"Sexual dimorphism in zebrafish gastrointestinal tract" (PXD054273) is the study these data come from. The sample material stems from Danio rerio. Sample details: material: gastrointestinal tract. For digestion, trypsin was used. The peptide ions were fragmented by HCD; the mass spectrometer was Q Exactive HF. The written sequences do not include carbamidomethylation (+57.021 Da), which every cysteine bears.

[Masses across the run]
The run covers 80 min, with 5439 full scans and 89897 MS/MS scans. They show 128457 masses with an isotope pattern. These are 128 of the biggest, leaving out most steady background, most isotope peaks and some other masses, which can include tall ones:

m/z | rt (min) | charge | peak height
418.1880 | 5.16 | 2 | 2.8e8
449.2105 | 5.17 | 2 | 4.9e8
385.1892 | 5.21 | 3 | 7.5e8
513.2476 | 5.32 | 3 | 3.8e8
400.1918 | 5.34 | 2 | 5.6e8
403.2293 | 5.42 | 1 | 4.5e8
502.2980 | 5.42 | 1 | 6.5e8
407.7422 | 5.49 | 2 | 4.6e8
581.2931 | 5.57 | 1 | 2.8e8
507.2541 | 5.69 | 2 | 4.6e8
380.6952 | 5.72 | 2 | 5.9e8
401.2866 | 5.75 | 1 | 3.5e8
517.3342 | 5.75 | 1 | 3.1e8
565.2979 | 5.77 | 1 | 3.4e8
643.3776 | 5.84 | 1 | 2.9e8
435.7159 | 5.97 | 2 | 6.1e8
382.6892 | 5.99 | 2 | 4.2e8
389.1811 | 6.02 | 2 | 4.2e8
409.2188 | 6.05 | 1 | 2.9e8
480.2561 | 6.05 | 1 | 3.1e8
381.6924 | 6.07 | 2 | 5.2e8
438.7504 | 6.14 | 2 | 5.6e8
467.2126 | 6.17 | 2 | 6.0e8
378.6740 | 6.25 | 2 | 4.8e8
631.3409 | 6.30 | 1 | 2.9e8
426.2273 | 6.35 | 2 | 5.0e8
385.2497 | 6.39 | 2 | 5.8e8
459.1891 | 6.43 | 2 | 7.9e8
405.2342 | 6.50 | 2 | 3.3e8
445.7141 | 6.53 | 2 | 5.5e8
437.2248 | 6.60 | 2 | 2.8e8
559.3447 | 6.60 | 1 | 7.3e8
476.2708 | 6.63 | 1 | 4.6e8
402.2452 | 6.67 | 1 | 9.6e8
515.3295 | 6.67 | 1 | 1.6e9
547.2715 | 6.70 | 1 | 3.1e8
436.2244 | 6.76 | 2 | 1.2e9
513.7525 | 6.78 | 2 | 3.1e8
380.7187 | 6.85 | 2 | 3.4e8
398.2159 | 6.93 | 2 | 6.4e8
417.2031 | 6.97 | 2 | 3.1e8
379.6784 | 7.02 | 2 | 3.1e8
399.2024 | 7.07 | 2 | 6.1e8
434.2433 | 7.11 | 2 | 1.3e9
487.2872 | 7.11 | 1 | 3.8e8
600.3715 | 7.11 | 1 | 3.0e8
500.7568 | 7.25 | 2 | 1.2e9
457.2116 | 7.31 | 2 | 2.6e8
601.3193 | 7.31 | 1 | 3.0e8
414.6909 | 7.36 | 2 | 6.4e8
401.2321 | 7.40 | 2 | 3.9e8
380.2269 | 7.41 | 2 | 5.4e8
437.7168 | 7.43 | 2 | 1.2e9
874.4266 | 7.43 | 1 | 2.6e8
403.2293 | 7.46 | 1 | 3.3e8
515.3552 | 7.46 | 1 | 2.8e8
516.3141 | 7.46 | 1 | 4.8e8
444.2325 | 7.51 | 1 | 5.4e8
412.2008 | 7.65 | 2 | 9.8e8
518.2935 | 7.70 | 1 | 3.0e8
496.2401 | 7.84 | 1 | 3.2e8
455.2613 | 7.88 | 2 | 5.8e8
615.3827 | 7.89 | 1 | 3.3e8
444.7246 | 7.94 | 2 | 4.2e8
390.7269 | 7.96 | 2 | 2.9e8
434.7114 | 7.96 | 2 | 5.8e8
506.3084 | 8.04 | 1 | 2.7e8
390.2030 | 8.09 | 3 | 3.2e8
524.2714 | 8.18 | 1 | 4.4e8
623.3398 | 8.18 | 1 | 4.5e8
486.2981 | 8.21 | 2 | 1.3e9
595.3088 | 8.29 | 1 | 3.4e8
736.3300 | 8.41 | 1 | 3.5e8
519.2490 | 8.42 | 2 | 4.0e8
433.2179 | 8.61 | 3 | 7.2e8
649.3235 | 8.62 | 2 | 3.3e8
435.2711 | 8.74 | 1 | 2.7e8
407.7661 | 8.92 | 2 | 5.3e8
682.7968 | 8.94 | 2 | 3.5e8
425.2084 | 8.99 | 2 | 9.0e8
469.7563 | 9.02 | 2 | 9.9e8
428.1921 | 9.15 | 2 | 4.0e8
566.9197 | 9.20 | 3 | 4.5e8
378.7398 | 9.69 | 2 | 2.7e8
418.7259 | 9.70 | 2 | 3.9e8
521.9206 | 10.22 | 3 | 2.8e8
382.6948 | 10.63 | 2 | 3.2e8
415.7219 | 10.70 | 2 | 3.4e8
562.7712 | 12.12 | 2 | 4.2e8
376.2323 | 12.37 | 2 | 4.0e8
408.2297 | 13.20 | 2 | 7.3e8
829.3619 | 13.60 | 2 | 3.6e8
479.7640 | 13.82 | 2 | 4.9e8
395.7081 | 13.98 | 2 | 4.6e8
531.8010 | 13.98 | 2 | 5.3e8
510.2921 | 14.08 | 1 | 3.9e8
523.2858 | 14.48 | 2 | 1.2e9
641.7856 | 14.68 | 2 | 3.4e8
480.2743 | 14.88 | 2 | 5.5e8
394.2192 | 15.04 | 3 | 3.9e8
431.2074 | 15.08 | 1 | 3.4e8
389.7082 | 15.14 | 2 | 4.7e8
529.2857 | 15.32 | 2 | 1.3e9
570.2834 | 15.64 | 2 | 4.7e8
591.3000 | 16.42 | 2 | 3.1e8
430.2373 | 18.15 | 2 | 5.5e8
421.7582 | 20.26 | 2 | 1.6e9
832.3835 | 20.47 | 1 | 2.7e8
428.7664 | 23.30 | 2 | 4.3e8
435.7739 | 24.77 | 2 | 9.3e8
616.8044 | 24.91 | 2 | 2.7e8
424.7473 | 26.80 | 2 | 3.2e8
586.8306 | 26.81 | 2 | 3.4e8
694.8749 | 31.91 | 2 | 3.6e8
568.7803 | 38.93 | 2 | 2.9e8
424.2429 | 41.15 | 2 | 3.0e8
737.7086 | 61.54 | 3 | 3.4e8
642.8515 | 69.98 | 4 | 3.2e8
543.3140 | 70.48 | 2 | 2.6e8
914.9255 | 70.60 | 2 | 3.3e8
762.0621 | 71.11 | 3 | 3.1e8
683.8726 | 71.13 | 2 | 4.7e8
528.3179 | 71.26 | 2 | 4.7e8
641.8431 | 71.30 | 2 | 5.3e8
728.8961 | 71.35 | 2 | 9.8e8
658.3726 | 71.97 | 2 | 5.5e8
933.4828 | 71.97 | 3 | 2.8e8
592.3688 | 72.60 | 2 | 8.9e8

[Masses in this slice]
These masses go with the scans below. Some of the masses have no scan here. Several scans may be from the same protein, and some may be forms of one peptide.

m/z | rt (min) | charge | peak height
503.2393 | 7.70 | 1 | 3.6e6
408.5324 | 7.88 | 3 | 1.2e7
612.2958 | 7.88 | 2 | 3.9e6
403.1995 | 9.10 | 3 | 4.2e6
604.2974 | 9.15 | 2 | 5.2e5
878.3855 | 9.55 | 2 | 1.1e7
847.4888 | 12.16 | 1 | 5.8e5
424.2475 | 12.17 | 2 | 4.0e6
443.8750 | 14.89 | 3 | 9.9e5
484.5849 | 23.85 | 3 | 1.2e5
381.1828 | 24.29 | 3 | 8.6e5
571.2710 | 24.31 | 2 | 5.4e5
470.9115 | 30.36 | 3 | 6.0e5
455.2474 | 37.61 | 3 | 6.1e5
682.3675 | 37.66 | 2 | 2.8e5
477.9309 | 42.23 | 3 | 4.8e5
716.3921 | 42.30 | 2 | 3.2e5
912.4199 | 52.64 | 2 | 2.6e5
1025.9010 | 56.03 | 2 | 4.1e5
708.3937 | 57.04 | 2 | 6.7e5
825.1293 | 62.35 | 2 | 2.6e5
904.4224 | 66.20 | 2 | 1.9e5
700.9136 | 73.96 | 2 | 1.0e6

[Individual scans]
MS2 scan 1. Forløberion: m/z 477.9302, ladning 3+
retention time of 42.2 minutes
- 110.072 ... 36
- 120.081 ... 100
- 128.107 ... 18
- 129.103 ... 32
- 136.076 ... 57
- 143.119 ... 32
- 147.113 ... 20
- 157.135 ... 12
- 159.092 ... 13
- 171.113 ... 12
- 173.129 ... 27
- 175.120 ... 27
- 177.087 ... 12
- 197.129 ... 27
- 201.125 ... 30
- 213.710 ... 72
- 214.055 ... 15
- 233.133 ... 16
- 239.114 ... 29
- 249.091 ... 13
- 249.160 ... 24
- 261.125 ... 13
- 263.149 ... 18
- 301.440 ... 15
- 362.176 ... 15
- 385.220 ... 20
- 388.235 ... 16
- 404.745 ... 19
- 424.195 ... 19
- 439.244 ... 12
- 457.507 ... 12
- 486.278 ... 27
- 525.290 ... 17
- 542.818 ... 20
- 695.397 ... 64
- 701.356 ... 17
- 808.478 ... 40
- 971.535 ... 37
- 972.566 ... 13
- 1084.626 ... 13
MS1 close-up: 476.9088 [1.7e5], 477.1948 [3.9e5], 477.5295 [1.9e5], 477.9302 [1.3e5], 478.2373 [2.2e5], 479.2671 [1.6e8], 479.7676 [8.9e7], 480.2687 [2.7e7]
Possible sequences:
1) VTM(ox)LYLGLHNVR | firm, 99%
Protein: Aspartate--tRNA ligase, cytoplasmic (dars1, A0AUR8)
Interpreted peaks:
110.072 H immonium
136.076 Y immonium
143.119 int. LG-CO
171.113 int. LG
173.129 a2
175.120 y1
201.125 b2
233.133 int. M(ox)L-CO
249.091 int. TM(ox)
261.125 int. M(ox)L
263.149 y4++
362.176 int. TM(ox)L
388.235 y3
404.745 y7++
486.278 y8++
525.290 y4
542.818 y9++
695.397 y6
808.478 y7
971.535 y8
1084.626 y9

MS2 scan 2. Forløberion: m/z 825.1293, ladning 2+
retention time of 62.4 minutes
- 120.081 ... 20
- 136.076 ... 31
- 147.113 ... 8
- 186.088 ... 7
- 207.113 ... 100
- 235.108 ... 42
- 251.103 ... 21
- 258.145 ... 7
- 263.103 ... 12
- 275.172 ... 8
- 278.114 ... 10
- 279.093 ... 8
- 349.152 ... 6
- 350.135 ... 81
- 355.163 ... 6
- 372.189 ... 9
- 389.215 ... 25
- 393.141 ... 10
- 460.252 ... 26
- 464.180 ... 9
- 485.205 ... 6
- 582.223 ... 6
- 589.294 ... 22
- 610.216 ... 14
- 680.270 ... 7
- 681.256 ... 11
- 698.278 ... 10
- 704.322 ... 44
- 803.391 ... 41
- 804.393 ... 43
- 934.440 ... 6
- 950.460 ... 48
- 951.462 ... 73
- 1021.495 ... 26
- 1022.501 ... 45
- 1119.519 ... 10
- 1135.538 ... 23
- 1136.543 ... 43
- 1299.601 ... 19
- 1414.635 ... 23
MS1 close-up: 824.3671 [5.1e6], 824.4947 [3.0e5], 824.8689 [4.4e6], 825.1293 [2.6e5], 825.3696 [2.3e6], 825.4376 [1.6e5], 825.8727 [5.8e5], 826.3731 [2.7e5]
Possible sequences: unknown
Some peaks fit a peptide that may have been co-isolated: SFDYNAFVDEANQK, 2+, precursor 824.37. Ions: y1 147.113, b2 235.108, y2 275.172, b3 350.135, y3 389.215, y4 460.252, y5 589.294, b6 698.278, y6 704.322, y7 803.391, y8 950.460, y9 1021.495, y10 1135.538

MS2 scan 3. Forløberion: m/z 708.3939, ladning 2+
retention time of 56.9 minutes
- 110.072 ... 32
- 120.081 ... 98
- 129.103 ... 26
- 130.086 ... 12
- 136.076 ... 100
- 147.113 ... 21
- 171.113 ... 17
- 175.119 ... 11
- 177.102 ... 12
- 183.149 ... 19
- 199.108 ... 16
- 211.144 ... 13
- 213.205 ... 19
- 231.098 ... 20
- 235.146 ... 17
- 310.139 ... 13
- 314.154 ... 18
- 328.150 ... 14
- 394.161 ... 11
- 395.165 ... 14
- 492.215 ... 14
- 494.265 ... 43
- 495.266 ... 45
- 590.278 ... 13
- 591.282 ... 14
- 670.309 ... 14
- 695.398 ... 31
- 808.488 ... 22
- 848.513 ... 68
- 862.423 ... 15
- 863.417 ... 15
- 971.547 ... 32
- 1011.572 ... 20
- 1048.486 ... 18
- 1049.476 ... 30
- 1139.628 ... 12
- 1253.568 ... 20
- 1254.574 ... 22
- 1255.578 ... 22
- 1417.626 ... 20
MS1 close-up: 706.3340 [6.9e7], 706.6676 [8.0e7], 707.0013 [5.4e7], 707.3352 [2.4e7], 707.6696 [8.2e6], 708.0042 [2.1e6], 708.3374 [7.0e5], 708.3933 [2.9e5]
Relative to scan 1, this peptide measures about 16.00 Da lighter. Shared peaks include that scan's y1, y6, y7 and y8.
Possible sequences:
1) VTMLYLGLHNVR | good, 90%
Protein: Aspartate--tRNA ligase, cytoplasmic (dars1, A0AUR8)
Interpreted peaks:
110.072 H immonium
136.076 Y immonium
175.119 y1
314.154 b3-H2O
695.398 y6
808.488 y7
971.547 y8

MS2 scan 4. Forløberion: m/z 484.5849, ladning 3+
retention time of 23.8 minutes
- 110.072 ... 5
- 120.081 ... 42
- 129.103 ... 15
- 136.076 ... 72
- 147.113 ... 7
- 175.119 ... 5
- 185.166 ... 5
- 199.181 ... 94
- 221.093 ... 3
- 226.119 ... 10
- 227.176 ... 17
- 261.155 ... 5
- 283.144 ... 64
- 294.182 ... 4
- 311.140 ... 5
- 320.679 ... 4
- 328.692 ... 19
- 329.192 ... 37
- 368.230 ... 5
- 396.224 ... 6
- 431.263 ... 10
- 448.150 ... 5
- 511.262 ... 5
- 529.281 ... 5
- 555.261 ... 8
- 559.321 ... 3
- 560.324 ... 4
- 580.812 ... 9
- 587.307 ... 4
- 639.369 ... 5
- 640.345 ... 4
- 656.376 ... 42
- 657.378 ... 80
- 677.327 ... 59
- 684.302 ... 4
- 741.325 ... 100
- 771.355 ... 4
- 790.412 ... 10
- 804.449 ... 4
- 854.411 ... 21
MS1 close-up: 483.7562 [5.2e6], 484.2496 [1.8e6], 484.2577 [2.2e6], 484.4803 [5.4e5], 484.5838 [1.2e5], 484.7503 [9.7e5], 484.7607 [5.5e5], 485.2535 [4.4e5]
Possible sequences:
1) YGAPPHAGGGIGLER | good, 90%
Protein: Aspartate--tRNA ligase, cytoplasmic (dars1, A0AUR8)
Interpreted peaks:
110.072 H immonium
136.076 Y immonium
175.119 y1
221.093 b2
294.182 y5++
580.812 y12++

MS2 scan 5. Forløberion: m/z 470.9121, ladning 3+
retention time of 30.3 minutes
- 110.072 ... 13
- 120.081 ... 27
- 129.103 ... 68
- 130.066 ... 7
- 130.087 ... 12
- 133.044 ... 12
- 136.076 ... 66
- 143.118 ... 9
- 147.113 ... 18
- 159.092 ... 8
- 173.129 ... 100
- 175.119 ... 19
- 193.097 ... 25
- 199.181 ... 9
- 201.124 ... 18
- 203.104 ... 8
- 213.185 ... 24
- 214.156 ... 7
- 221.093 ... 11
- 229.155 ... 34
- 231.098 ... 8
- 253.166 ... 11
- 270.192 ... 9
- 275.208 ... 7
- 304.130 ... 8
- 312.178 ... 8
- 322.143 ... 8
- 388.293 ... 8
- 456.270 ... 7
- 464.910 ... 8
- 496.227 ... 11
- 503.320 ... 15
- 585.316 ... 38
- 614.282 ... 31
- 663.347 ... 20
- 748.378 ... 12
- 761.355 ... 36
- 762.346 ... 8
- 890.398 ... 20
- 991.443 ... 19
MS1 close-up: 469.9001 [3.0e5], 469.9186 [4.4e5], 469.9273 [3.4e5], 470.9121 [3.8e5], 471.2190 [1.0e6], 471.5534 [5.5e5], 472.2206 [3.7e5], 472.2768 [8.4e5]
Possible sequences:
1) LRWEYCDLKK | firm, 99%
Protein: Hyaluronan-binding protein 2-like isoform X1 (LOC141377165, A0AC58H4H8)
Interpreted peaks:
129.103 y1-H2O
130.087 y1-NH3
133.044 C(cam) immonium
136.076 Y immonium
147.113 y1
159.092 W immonium
253.166 b2-NH3
270.192 b2
275.208 y2
388.293 y3
456.270 b3
464.910 precursor-H2O+++
503.320 y4
585.316 b4
663.347 y5
748.378 b5
890.398 b6-H2O

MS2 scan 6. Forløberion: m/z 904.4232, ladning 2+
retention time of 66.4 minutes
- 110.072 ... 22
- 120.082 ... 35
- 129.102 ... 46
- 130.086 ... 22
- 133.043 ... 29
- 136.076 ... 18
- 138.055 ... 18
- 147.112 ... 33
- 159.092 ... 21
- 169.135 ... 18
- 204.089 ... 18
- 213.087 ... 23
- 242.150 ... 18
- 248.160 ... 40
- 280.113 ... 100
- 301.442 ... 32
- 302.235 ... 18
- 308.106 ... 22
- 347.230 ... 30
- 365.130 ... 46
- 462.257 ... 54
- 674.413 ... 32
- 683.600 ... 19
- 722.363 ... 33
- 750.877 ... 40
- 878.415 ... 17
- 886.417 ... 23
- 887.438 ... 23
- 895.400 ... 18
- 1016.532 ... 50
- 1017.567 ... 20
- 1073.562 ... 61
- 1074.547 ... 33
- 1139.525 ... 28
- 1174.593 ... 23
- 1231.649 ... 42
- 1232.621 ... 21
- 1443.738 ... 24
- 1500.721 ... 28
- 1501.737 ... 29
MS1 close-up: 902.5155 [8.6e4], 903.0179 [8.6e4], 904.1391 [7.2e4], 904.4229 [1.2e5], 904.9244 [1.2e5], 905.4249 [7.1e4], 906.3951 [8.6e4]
Possible sequences:
1) CFGPDGTGPNMLVDVTK | firm, 99%
Protein: Elongation factor 2b (eef2b, Q6P3J5)
Interpreted peaks:
120.082 F immonium
129.102 y1-H2O
130.086 y1-NH3
133.043 a1
147.112 y1
213.087 int. PD
248.160 y2
280.113 a2
308.106 b2
347.230 y3
365.130 b3
462.257 y4
674.413 y6
722.363 y14++
750.877 y15++
895.400 precursor-H2O++
1016.532 y9
1073.562 y10
1174.593 y11
1231.649 y12
1443.738 y14
1500.721 y15
1501.737 y15 iso1

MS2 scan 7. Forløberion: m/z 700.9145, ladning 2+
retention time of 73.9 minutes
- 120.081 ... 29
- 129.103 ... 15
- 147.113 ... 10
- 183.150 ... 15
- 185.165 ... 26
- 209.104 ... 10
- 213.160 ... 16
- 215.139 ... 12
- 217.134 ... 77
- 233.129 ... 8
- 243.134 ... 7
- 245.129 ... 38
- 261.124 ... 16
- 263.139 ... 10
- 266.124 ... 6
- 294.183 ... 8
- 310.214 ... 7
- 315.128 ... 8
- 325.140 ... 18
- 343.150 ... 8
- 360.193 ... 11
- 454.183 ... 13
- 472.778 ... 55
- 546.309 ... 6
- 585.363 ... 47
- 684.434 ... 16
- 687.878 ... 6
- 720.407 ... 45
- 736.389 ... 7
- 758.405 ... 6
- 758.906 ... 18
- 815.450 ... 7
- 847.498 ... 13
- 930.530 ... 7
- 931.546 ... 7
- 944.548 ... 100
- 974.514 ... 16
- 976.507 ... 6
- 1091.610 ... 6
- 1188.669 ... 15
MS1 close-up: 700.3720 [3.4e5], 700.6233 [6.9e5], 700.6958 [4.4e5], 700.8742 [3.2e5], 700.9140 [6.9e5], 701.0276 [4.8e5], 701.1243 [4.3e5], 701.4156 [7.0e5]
Possible sequences:
1) VLPFPYVPDLLK | firm, 99%
Protein: WD repeat-containing protein 3 isoform X1 (wdr3, A0AC58GD80)
Interpreted peaks:
120.081 F immonium
129.103 y1-H2O
147.113 y1
185.165 a2
213.160 b2
217.134 int. PF-CO
233.129 int. PY-CO
245.129 int. PF
261.124 int. PY
263.139 int. YV
310.214 b3
360.193 int. PYV
472.778 y8++
546.309 y9++
585.363 y5
684.434 y6
847.498 y7
944.548 y8
1091.610 y9
1188.669 y10

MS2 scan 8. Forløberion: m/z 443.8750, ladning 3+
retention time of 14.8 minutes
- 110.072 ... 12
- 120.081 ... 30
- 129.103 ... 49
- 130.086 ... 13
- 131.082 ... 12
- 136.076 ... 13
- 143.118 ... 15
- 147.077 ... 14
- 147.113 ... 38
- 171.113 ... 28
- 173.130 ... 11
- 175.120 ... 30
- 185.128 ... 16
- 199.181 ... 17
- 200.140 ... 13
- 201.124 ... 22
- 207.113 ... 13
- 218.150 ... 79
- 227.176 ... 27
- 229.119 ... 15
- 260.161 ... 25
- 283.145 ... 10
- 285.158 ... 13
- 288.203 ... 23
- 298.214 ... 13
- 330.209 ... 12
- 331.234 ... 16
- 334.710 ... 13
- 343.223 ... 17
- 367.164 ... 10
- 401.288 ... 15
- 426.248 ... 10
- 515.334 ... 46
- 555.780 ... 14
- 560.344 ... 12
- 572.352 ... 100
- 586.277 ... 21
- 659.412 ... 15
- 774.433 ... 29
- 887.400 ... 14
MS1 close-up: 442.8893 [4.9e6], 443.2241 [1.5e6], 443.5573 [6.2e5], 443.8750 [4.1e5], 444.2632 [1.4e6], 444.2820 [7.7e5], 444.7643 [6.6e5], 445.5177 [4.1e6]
Possible sequences:
1) ASGGGLGPHNFCR | fair, 65%
Protein: Hyaluronan-binding protein 2-like isoform X1 (LOC141377165, A0AC58H4H8), if the peptide is right
Interpreted peaks:
110.072 H immonium
120.081 F immonium
131.082 a2
175.120 y1
367.164 y5++
586.277 y11++
887.400 y7

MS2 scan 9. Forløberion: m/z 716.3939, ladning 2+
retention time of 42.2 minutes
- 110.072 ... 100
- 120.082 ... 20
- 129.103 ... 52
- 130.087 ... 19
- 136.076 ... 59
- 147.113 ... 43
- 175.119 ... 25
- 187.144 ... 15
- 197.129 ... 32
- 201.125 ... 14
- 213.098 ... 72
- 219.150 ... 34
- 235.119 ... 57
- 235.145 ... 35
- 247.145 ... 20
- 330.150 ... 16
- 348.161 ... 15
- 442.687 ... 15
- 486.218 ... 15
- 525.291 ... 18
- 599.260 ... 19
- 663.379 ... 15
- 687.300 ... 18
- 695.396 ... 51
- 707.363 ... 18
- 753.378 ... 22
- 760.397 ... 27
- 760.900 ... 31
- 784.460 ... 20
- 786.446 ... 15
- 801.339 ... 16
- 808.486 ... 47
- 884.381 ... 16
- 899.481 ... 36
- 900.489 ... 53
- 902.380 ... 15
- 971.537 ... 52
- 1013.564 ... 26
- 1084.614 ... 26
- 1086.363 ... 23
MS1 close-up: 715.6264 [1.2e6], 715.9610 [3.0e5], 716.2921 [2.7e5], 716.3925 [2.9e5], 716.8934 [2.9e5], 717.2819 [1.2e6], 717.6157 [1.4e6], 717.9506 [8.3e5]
The same neutral mass as scan 1, at another charge and at about the same time. Recurring here: that scan's b2, y1, y4, y6, y7, y8 and y9.
Possible sequences:
1) VTM(ox)LYLGLHNVR | firm, 99%
Protein: Aspartate--tRNA ligase, cytoplasmic (dars1, A0AUR8)
Interpreted peaks:
110.072 H immonium
136.076 Y immonium
175.119 y1
201.125 b2
330.150 b3-H2O
348.161 b3
525.291 y4
695.396 y6
808.486 y7
971.537 y8
1084.614 y9

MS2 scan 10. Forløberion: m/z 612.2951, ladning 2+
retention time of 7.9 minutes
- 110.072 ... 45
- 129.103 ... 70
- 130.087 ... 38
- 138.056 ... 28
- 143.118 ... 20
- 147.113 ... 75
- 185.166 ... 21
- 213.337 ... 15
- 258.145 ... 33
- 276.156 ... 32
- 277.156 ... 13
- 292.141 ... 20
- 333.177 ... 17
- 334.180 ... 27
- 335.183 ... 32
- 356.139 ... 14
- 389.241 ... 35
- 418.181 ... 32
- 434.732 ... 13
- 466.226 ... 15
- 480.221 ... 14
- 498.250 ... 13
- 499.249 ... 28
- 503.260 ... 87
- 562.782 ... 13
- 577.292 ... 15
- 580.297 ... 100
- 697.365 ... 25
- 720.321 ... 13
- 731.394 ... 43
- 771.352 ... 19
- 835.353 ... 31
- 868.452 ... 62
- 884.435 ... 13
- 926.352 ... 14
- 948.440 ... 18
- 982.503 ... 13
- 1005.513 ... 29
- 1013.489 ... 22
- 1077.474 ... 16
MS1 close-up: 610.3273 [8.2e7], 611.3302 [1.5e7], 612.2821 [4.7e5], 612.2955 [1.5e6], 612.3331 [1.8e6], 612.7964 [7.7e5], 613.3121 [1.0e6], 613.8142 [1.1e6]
Possible sequences:
1) AM(ox)HHNIDLEK | firm, 99%
Protein: Aspartate--tRNA ligase, cytoplasmic (dars1, A0AUR8)
Interpreted peaks:
110.072 H immonium
129.103 y1-H2O
130.087 y1-NH3
147.113 y1
258.145 y2-H2O
276.156 y2
292.141 b3-CH4SO
356.139 b3
389.241 y3
418.181 b7++
434.732 y7++
480.221 int. HNID
503.260 y8++
580.297 precursor-CH4SO++
720.321 b6
731.394 y6
771.352 b7-CH4SO
835.353 b7
868.452 y7
884.435 b8-CH4SO
948.440 b8
1005.513 y8
1013.489 b9-CH4SO
1077.474 b9

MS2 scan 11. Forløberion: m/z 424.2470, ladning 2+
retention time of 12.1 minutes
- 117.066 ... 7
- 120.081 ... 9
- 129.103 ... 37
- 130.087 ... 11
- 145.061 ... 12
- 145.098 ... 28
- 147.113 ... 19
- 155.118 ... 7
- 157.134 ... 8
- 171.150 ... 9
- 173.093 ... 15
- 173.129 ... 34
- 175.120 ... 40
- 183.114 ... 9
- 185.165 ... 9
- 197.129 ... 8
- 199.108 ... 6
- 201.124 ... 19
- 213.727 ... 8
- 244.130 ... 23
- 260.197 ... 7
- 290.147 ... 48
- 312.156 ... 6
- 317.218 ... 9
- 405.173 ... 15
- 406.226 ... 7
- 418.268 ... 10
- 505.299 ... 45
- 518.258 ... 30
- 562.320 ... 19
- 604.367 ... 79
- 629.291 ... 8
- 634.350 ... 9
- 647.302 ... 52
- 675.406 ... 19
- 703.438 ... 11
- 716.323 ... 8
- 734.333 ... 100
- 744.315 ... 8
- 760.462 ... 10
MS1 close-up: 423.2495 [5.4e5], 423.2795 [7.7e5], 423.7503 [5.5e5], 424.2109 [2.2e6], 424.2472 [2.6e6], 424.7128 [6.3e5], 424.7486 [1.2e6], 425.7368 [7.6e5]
Possible sequences:
1) SGVVSTGLK | firm, 99%
Protein: Elongation factor 2b (eef2b, Q6P3J5)
Interpreted peaks:
117.066 a2
129.103 y1-H2O
130.087 y1-NH3
145.061 b2
147.113 y1
201.124 y4-NH3++
244.130 b3
260.197 y2
317.218 y3
418.268 y4
505.299 y5
604.367 y6
703.438 y7
760.462 y8

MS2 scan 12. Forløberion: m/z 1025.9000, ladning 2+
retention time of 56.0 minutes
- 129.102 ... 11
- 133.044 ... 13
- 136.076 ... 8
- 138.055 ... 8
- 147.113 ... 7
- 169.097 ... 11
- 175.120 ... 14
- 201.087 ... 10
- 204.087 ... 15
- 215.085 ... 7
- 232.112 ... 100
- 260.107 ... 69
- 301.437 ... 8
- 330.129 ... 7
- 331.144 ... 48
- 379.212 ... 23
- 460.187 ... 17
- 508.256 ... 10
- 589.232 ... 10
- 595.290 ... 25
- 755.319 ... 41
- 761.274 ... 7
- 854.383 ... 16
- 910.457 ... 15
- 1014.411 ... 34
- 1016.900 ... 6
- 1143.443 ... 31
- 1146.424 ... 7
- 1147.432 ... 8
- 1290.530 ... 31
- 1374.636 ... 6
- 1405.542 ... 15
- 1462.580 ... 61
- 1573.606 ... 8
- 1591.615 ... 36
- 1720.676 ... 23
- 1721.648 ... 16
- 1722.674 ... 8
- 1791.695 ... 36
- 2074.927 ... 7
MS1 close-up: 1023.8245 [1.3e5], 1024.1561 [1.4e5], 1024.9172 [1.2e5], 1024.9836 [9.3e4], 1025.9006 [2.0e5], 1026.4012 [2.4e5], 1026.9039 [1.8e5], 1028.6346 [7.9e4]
Possible sequences:
1) CVAEEGDFECVCSEGFR | firm, 99%
Protein: Hyaluronan-binding protein 2-like isoform X1 (LOC141377165, A0AC58H4H8)
Interpreted peaks:
133.044 a1
175.120 y1
201.087 int. AE
232.112 a2
260.107 b2
330.129 int. AEE
331.144 b3
379.212 y3
460.187 b4
508.256 y4
589.232 b5
595.290 y5
755.319 y6
761.274 b7
854.383 y7
1014.411 y8
1016.900 precursor-H2O++
1143.443 y9
1290.530 y10
1405.542 y11
1462.580 y12
1573.606 y13-H2O
1591.615 y13
1720.676 y14
1791.695 y15

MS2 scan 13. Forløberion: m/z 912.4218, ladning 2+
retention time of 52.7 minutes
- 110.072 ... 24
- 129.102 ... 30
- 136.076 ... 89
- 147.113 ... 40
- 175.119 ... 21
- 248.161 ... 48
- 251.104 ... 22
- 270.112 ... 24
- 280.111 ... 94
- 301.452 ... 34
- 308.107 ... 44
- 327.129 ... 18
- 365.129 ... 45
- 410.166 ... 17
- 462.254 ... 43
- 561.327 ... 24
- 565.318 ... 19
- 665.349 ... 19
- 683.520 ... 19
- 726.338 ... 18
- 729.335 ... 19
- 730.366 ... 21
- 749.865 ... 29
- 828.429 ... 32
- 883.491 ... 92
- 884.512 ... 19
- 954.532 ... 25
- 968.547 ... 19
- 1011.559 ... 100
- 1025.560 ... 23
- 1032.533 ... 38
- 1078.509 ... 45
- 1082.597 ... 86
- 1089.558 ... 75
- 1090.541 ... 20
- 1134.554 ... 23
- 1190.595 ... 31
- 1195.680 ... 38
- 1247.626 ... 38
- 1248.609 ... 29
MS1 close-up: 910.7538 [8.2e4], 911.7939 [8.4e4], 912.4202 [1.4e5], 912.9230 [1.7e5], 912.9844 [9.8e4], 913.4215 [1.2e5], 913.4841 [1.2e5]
Relative to scan 6, this peptide measures about 16.00 Da heavier. The peaks in common include scan 6's b2, b3, y1, y2 and y4. Moved by the same mass, divided by the ion's charge: scan 6's y9 to 1032.533, y10 to 1089.558, y11 to 1190.595, y12 to 1247.626, y14++ to 730.366.
Possible sequences:
1) CFGPDGTGPNM(ox)LVDVTK | good, 90%
2) CFGPDGTGP(ox)NMLVDVTK | speculative, 5%
The fragments leave the site open.
Protein: Elongation factor 2b (eef2b, Q6P3J5)
Interpreted peaks for the leading candidate:
129.102 y1-H2O
147.113 y1
248.161 y2
280.111 a2
308.107 b2
327.129 int. GPDG
365.129 b3
462.254 y4
561.327 y5
730.366 y14++
749.865 y15-H2O++
968.547 y9-CH4SO
1025.560 y10-CH4SO
1032.533 y9
1089.558 y10
1190.595 y11
1247.626 y12

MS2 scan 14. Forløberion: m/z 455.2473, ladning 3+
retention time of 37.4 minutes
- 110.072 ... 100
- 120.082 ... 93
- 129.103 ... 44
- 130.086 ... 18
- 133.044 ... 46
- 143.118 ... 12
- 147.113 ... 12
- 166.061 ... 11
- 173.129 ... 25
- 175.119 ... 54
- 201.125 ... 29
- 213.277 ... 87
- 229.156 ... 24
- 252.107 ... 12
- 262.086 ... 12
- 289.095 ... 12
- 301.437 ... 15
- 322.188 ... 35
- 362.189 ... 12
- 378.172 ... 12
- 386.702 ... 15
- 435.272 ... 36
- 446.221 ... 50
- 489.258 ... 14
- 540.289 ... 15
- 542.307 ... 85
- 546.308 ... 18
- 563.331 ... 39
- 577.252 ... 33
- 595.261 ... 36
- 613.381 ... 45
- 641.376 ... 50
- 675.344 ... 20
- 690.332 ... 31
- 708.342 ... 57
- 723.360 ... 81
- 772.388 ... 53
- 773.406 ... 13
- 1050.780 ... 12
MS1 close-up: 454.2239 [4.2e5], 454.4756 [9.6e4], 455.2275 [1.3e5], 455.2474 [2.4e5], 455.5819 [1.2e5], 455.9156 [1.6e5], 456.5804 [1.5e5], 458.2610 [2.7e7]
Possible sequences:
1) RLQSGVCQLFR | firm, 99%
Protein: Aspartate--tRNA ligase, cytoplasmic (dars1, A0AUR8)
Interpreted peaks:
120.082 F immonium
133.044 C(cam) immonium
175.119 y1
322.188 y2
362.189 y5++
435.272 y3
542.307 b5
546.308 y4-NH3
563.331 y4
613.381 a6
641.376 b6
723.360 y5

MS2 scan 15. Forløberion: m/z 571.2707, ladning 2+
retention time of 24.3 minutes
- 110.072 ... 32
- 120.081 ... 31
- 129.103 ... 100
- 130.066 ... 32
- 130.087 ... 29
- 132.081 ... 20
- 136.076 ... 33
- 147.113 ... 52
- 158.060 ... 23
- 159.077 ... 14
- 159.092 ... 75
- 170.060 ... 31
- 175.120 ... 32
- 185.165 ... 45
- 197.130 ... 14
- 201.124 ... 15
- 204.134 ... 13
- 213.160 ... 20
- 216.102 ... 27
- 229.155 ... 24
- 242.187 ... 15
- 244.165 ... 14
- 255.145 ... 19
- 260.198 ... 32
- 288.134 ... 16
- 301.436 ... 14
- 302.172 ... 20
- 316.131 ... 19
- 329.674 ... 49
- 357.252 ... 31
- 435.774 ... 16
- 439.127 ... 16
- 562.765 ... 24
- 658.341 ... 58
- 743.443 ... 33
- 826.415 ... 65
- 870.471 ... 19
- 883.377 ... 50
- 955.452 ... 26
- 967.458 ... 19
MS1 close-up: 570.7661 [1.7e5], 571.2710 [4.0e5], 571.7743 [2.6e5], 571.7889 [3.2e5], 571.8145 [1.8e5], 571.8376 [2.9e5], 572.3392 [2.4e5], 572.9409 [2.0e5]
Possible sequences:
1) WEYCDLKK | good, 90%
Protein: Hyaluronan-binding protein 2-like isoform X1 (LOC141377165, A0AC58H4H8)
Interpreted peaks:
129.103 y1-H2O
130.087 y1-NH3
136.076 Y immonium
147.113 y1
159.092 W immonium
288.134 a2
316.131 b2
439.127 int. YCD
562.765 precursor-NH3++
826.415 y6
955.452 y7

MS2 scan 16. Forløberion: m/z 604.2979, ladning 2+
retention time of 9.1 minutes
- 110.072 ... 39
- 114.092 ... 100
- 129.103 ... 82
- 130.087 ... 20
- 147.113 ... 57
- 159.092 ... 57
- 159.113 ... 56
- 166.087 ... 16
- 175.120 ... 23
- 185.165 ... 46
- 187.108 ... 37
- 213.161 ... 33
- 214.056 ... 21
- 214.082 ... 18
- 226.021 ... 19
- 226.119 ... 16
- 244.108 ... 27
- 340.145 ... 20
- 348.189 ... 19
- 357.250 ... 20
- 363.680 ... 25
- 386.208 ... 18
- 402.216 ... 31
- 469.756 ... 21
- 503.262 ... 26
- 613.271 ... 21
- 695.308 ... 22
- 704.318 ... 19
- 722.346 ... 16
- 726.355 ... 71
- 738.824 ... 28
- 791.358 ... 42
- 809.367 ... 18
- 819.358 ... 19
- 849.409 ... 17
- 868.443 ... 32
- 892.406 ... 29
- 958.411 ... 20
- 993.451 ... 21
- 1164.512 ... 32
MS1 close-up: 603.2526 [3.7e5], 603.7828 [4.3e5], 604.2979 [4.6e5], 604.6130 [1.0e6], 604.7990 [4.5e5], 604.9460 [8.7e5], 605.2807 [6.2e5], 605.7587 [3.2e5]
Against scan 10, this peptide measures about 15.99 Da lighter. The peaks in common include scan 10's y1, y7 and y8++. Moved by the same mass: that scan's b3 to 340.145, b6 to 704.318, b7 to 819.358.
Possible sequences:
1) AMHHNIDLEK | firm, 99%
Protein: Aspartate--tRNA ligase, cytoplasmic (dars1, A0AUR8)
Interpreted peaks:
110.072 H immonium
129.103 y1-H2O
130.087 y1-NH3
147.113 y1
340.145 b3
503.262 y8++
704.318 b6
791.358 a7
819.358 b7
868.443 y7

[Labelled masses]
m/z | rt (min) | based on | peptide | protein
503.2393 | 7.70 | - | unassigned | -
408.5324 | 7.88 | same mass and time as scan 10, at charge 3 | AM(ox)HHNIDLEK | dars1
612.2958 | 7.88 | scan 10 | AM(ox)HHNIDLEK | dars1
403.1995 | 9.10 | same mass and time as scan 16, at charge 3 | AMHHNIDLEK | dars1
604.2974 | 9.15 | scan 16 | AMHHNIDLEK | dars1
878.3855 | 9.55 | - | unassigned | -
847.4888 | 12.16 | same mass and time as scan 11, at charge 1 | SGVVSTGLK | eef2b
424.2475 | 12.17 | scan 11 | SGVVSTGLK | eef2b
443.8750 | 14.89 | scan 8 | ASGGGLGPHNFCR (uncertain) | Hyaluronan-binding protein 2-like isoform X1 (A0AC58H4H8), if the peptide is right
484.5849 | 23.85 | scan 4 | YGAPPHAGGGIGLER | dars1
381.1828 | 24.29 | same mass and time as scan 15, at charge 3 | WEYCDLKK | Hyaluronan-binding protein 2-like isoform X1 (A0AC58H4H8)
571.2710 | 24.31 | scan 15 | WEYCDLKK | Hyaluronan-binding protein 2-like isoform X1 (A0AC58H4H8)
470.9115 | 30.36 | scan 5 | LRWEYCDLKK | Hyaluronan-binding protein 2-like isoform X1 (A0AC58H4H8)
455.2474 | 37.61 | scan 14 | RLQSGVCQLFR | dars1
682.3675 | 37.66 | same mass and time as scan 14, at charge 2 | RLQSGVCQLFR | dars1
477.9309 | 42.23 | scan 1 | VTM(ox)LYLGLHNVR | dars1
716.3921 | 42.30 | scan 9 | VTM(ox)LYLGLHNVR | dars1
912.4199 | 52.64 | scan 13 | CFGPDGTGPNM(ox)LVDVTK (site uncertain) | eef2b
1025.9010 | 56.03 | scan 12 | CVAEEGDFECVCSEGFR | Hyaluronan-binding protein 2-like isoform X1 (A0AC58H4H8)
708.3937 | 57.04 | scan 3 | VTMLYLGLHNVR | dars1
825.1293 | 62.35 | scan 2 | unassigned | -
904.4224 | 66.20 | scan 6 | CFGPDGTGPNMLVDVTK | eef2b
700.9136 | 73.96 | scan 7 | VLPFPYVPDLLK | wdr3

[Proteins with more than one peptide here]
- Scans 1, 3, 4, 9, 10, 14 and 16: 4 peptides of Aspartate--tRNA ligase, cytoplasmic (dars1, A0AUR8). These scans cover residues 227-237, 472-481 and 491-517 of its 531 residues.
- Scans 5, 12 and 15: 3 peptides of Hyaluronan-binding protein 2-like isoform X1 (LOC141377165, A0AC58H4H8). These scans cover residues 186-202 and 284-293 of its 614 residues. Scan 8 may belong here too.
- Scans 6, 11 and 13: 2 peptides of Elongation factor 2b (eef2b, Q6P3J5). These scans cover residues 418-426 and 651-667 of its 858 residues.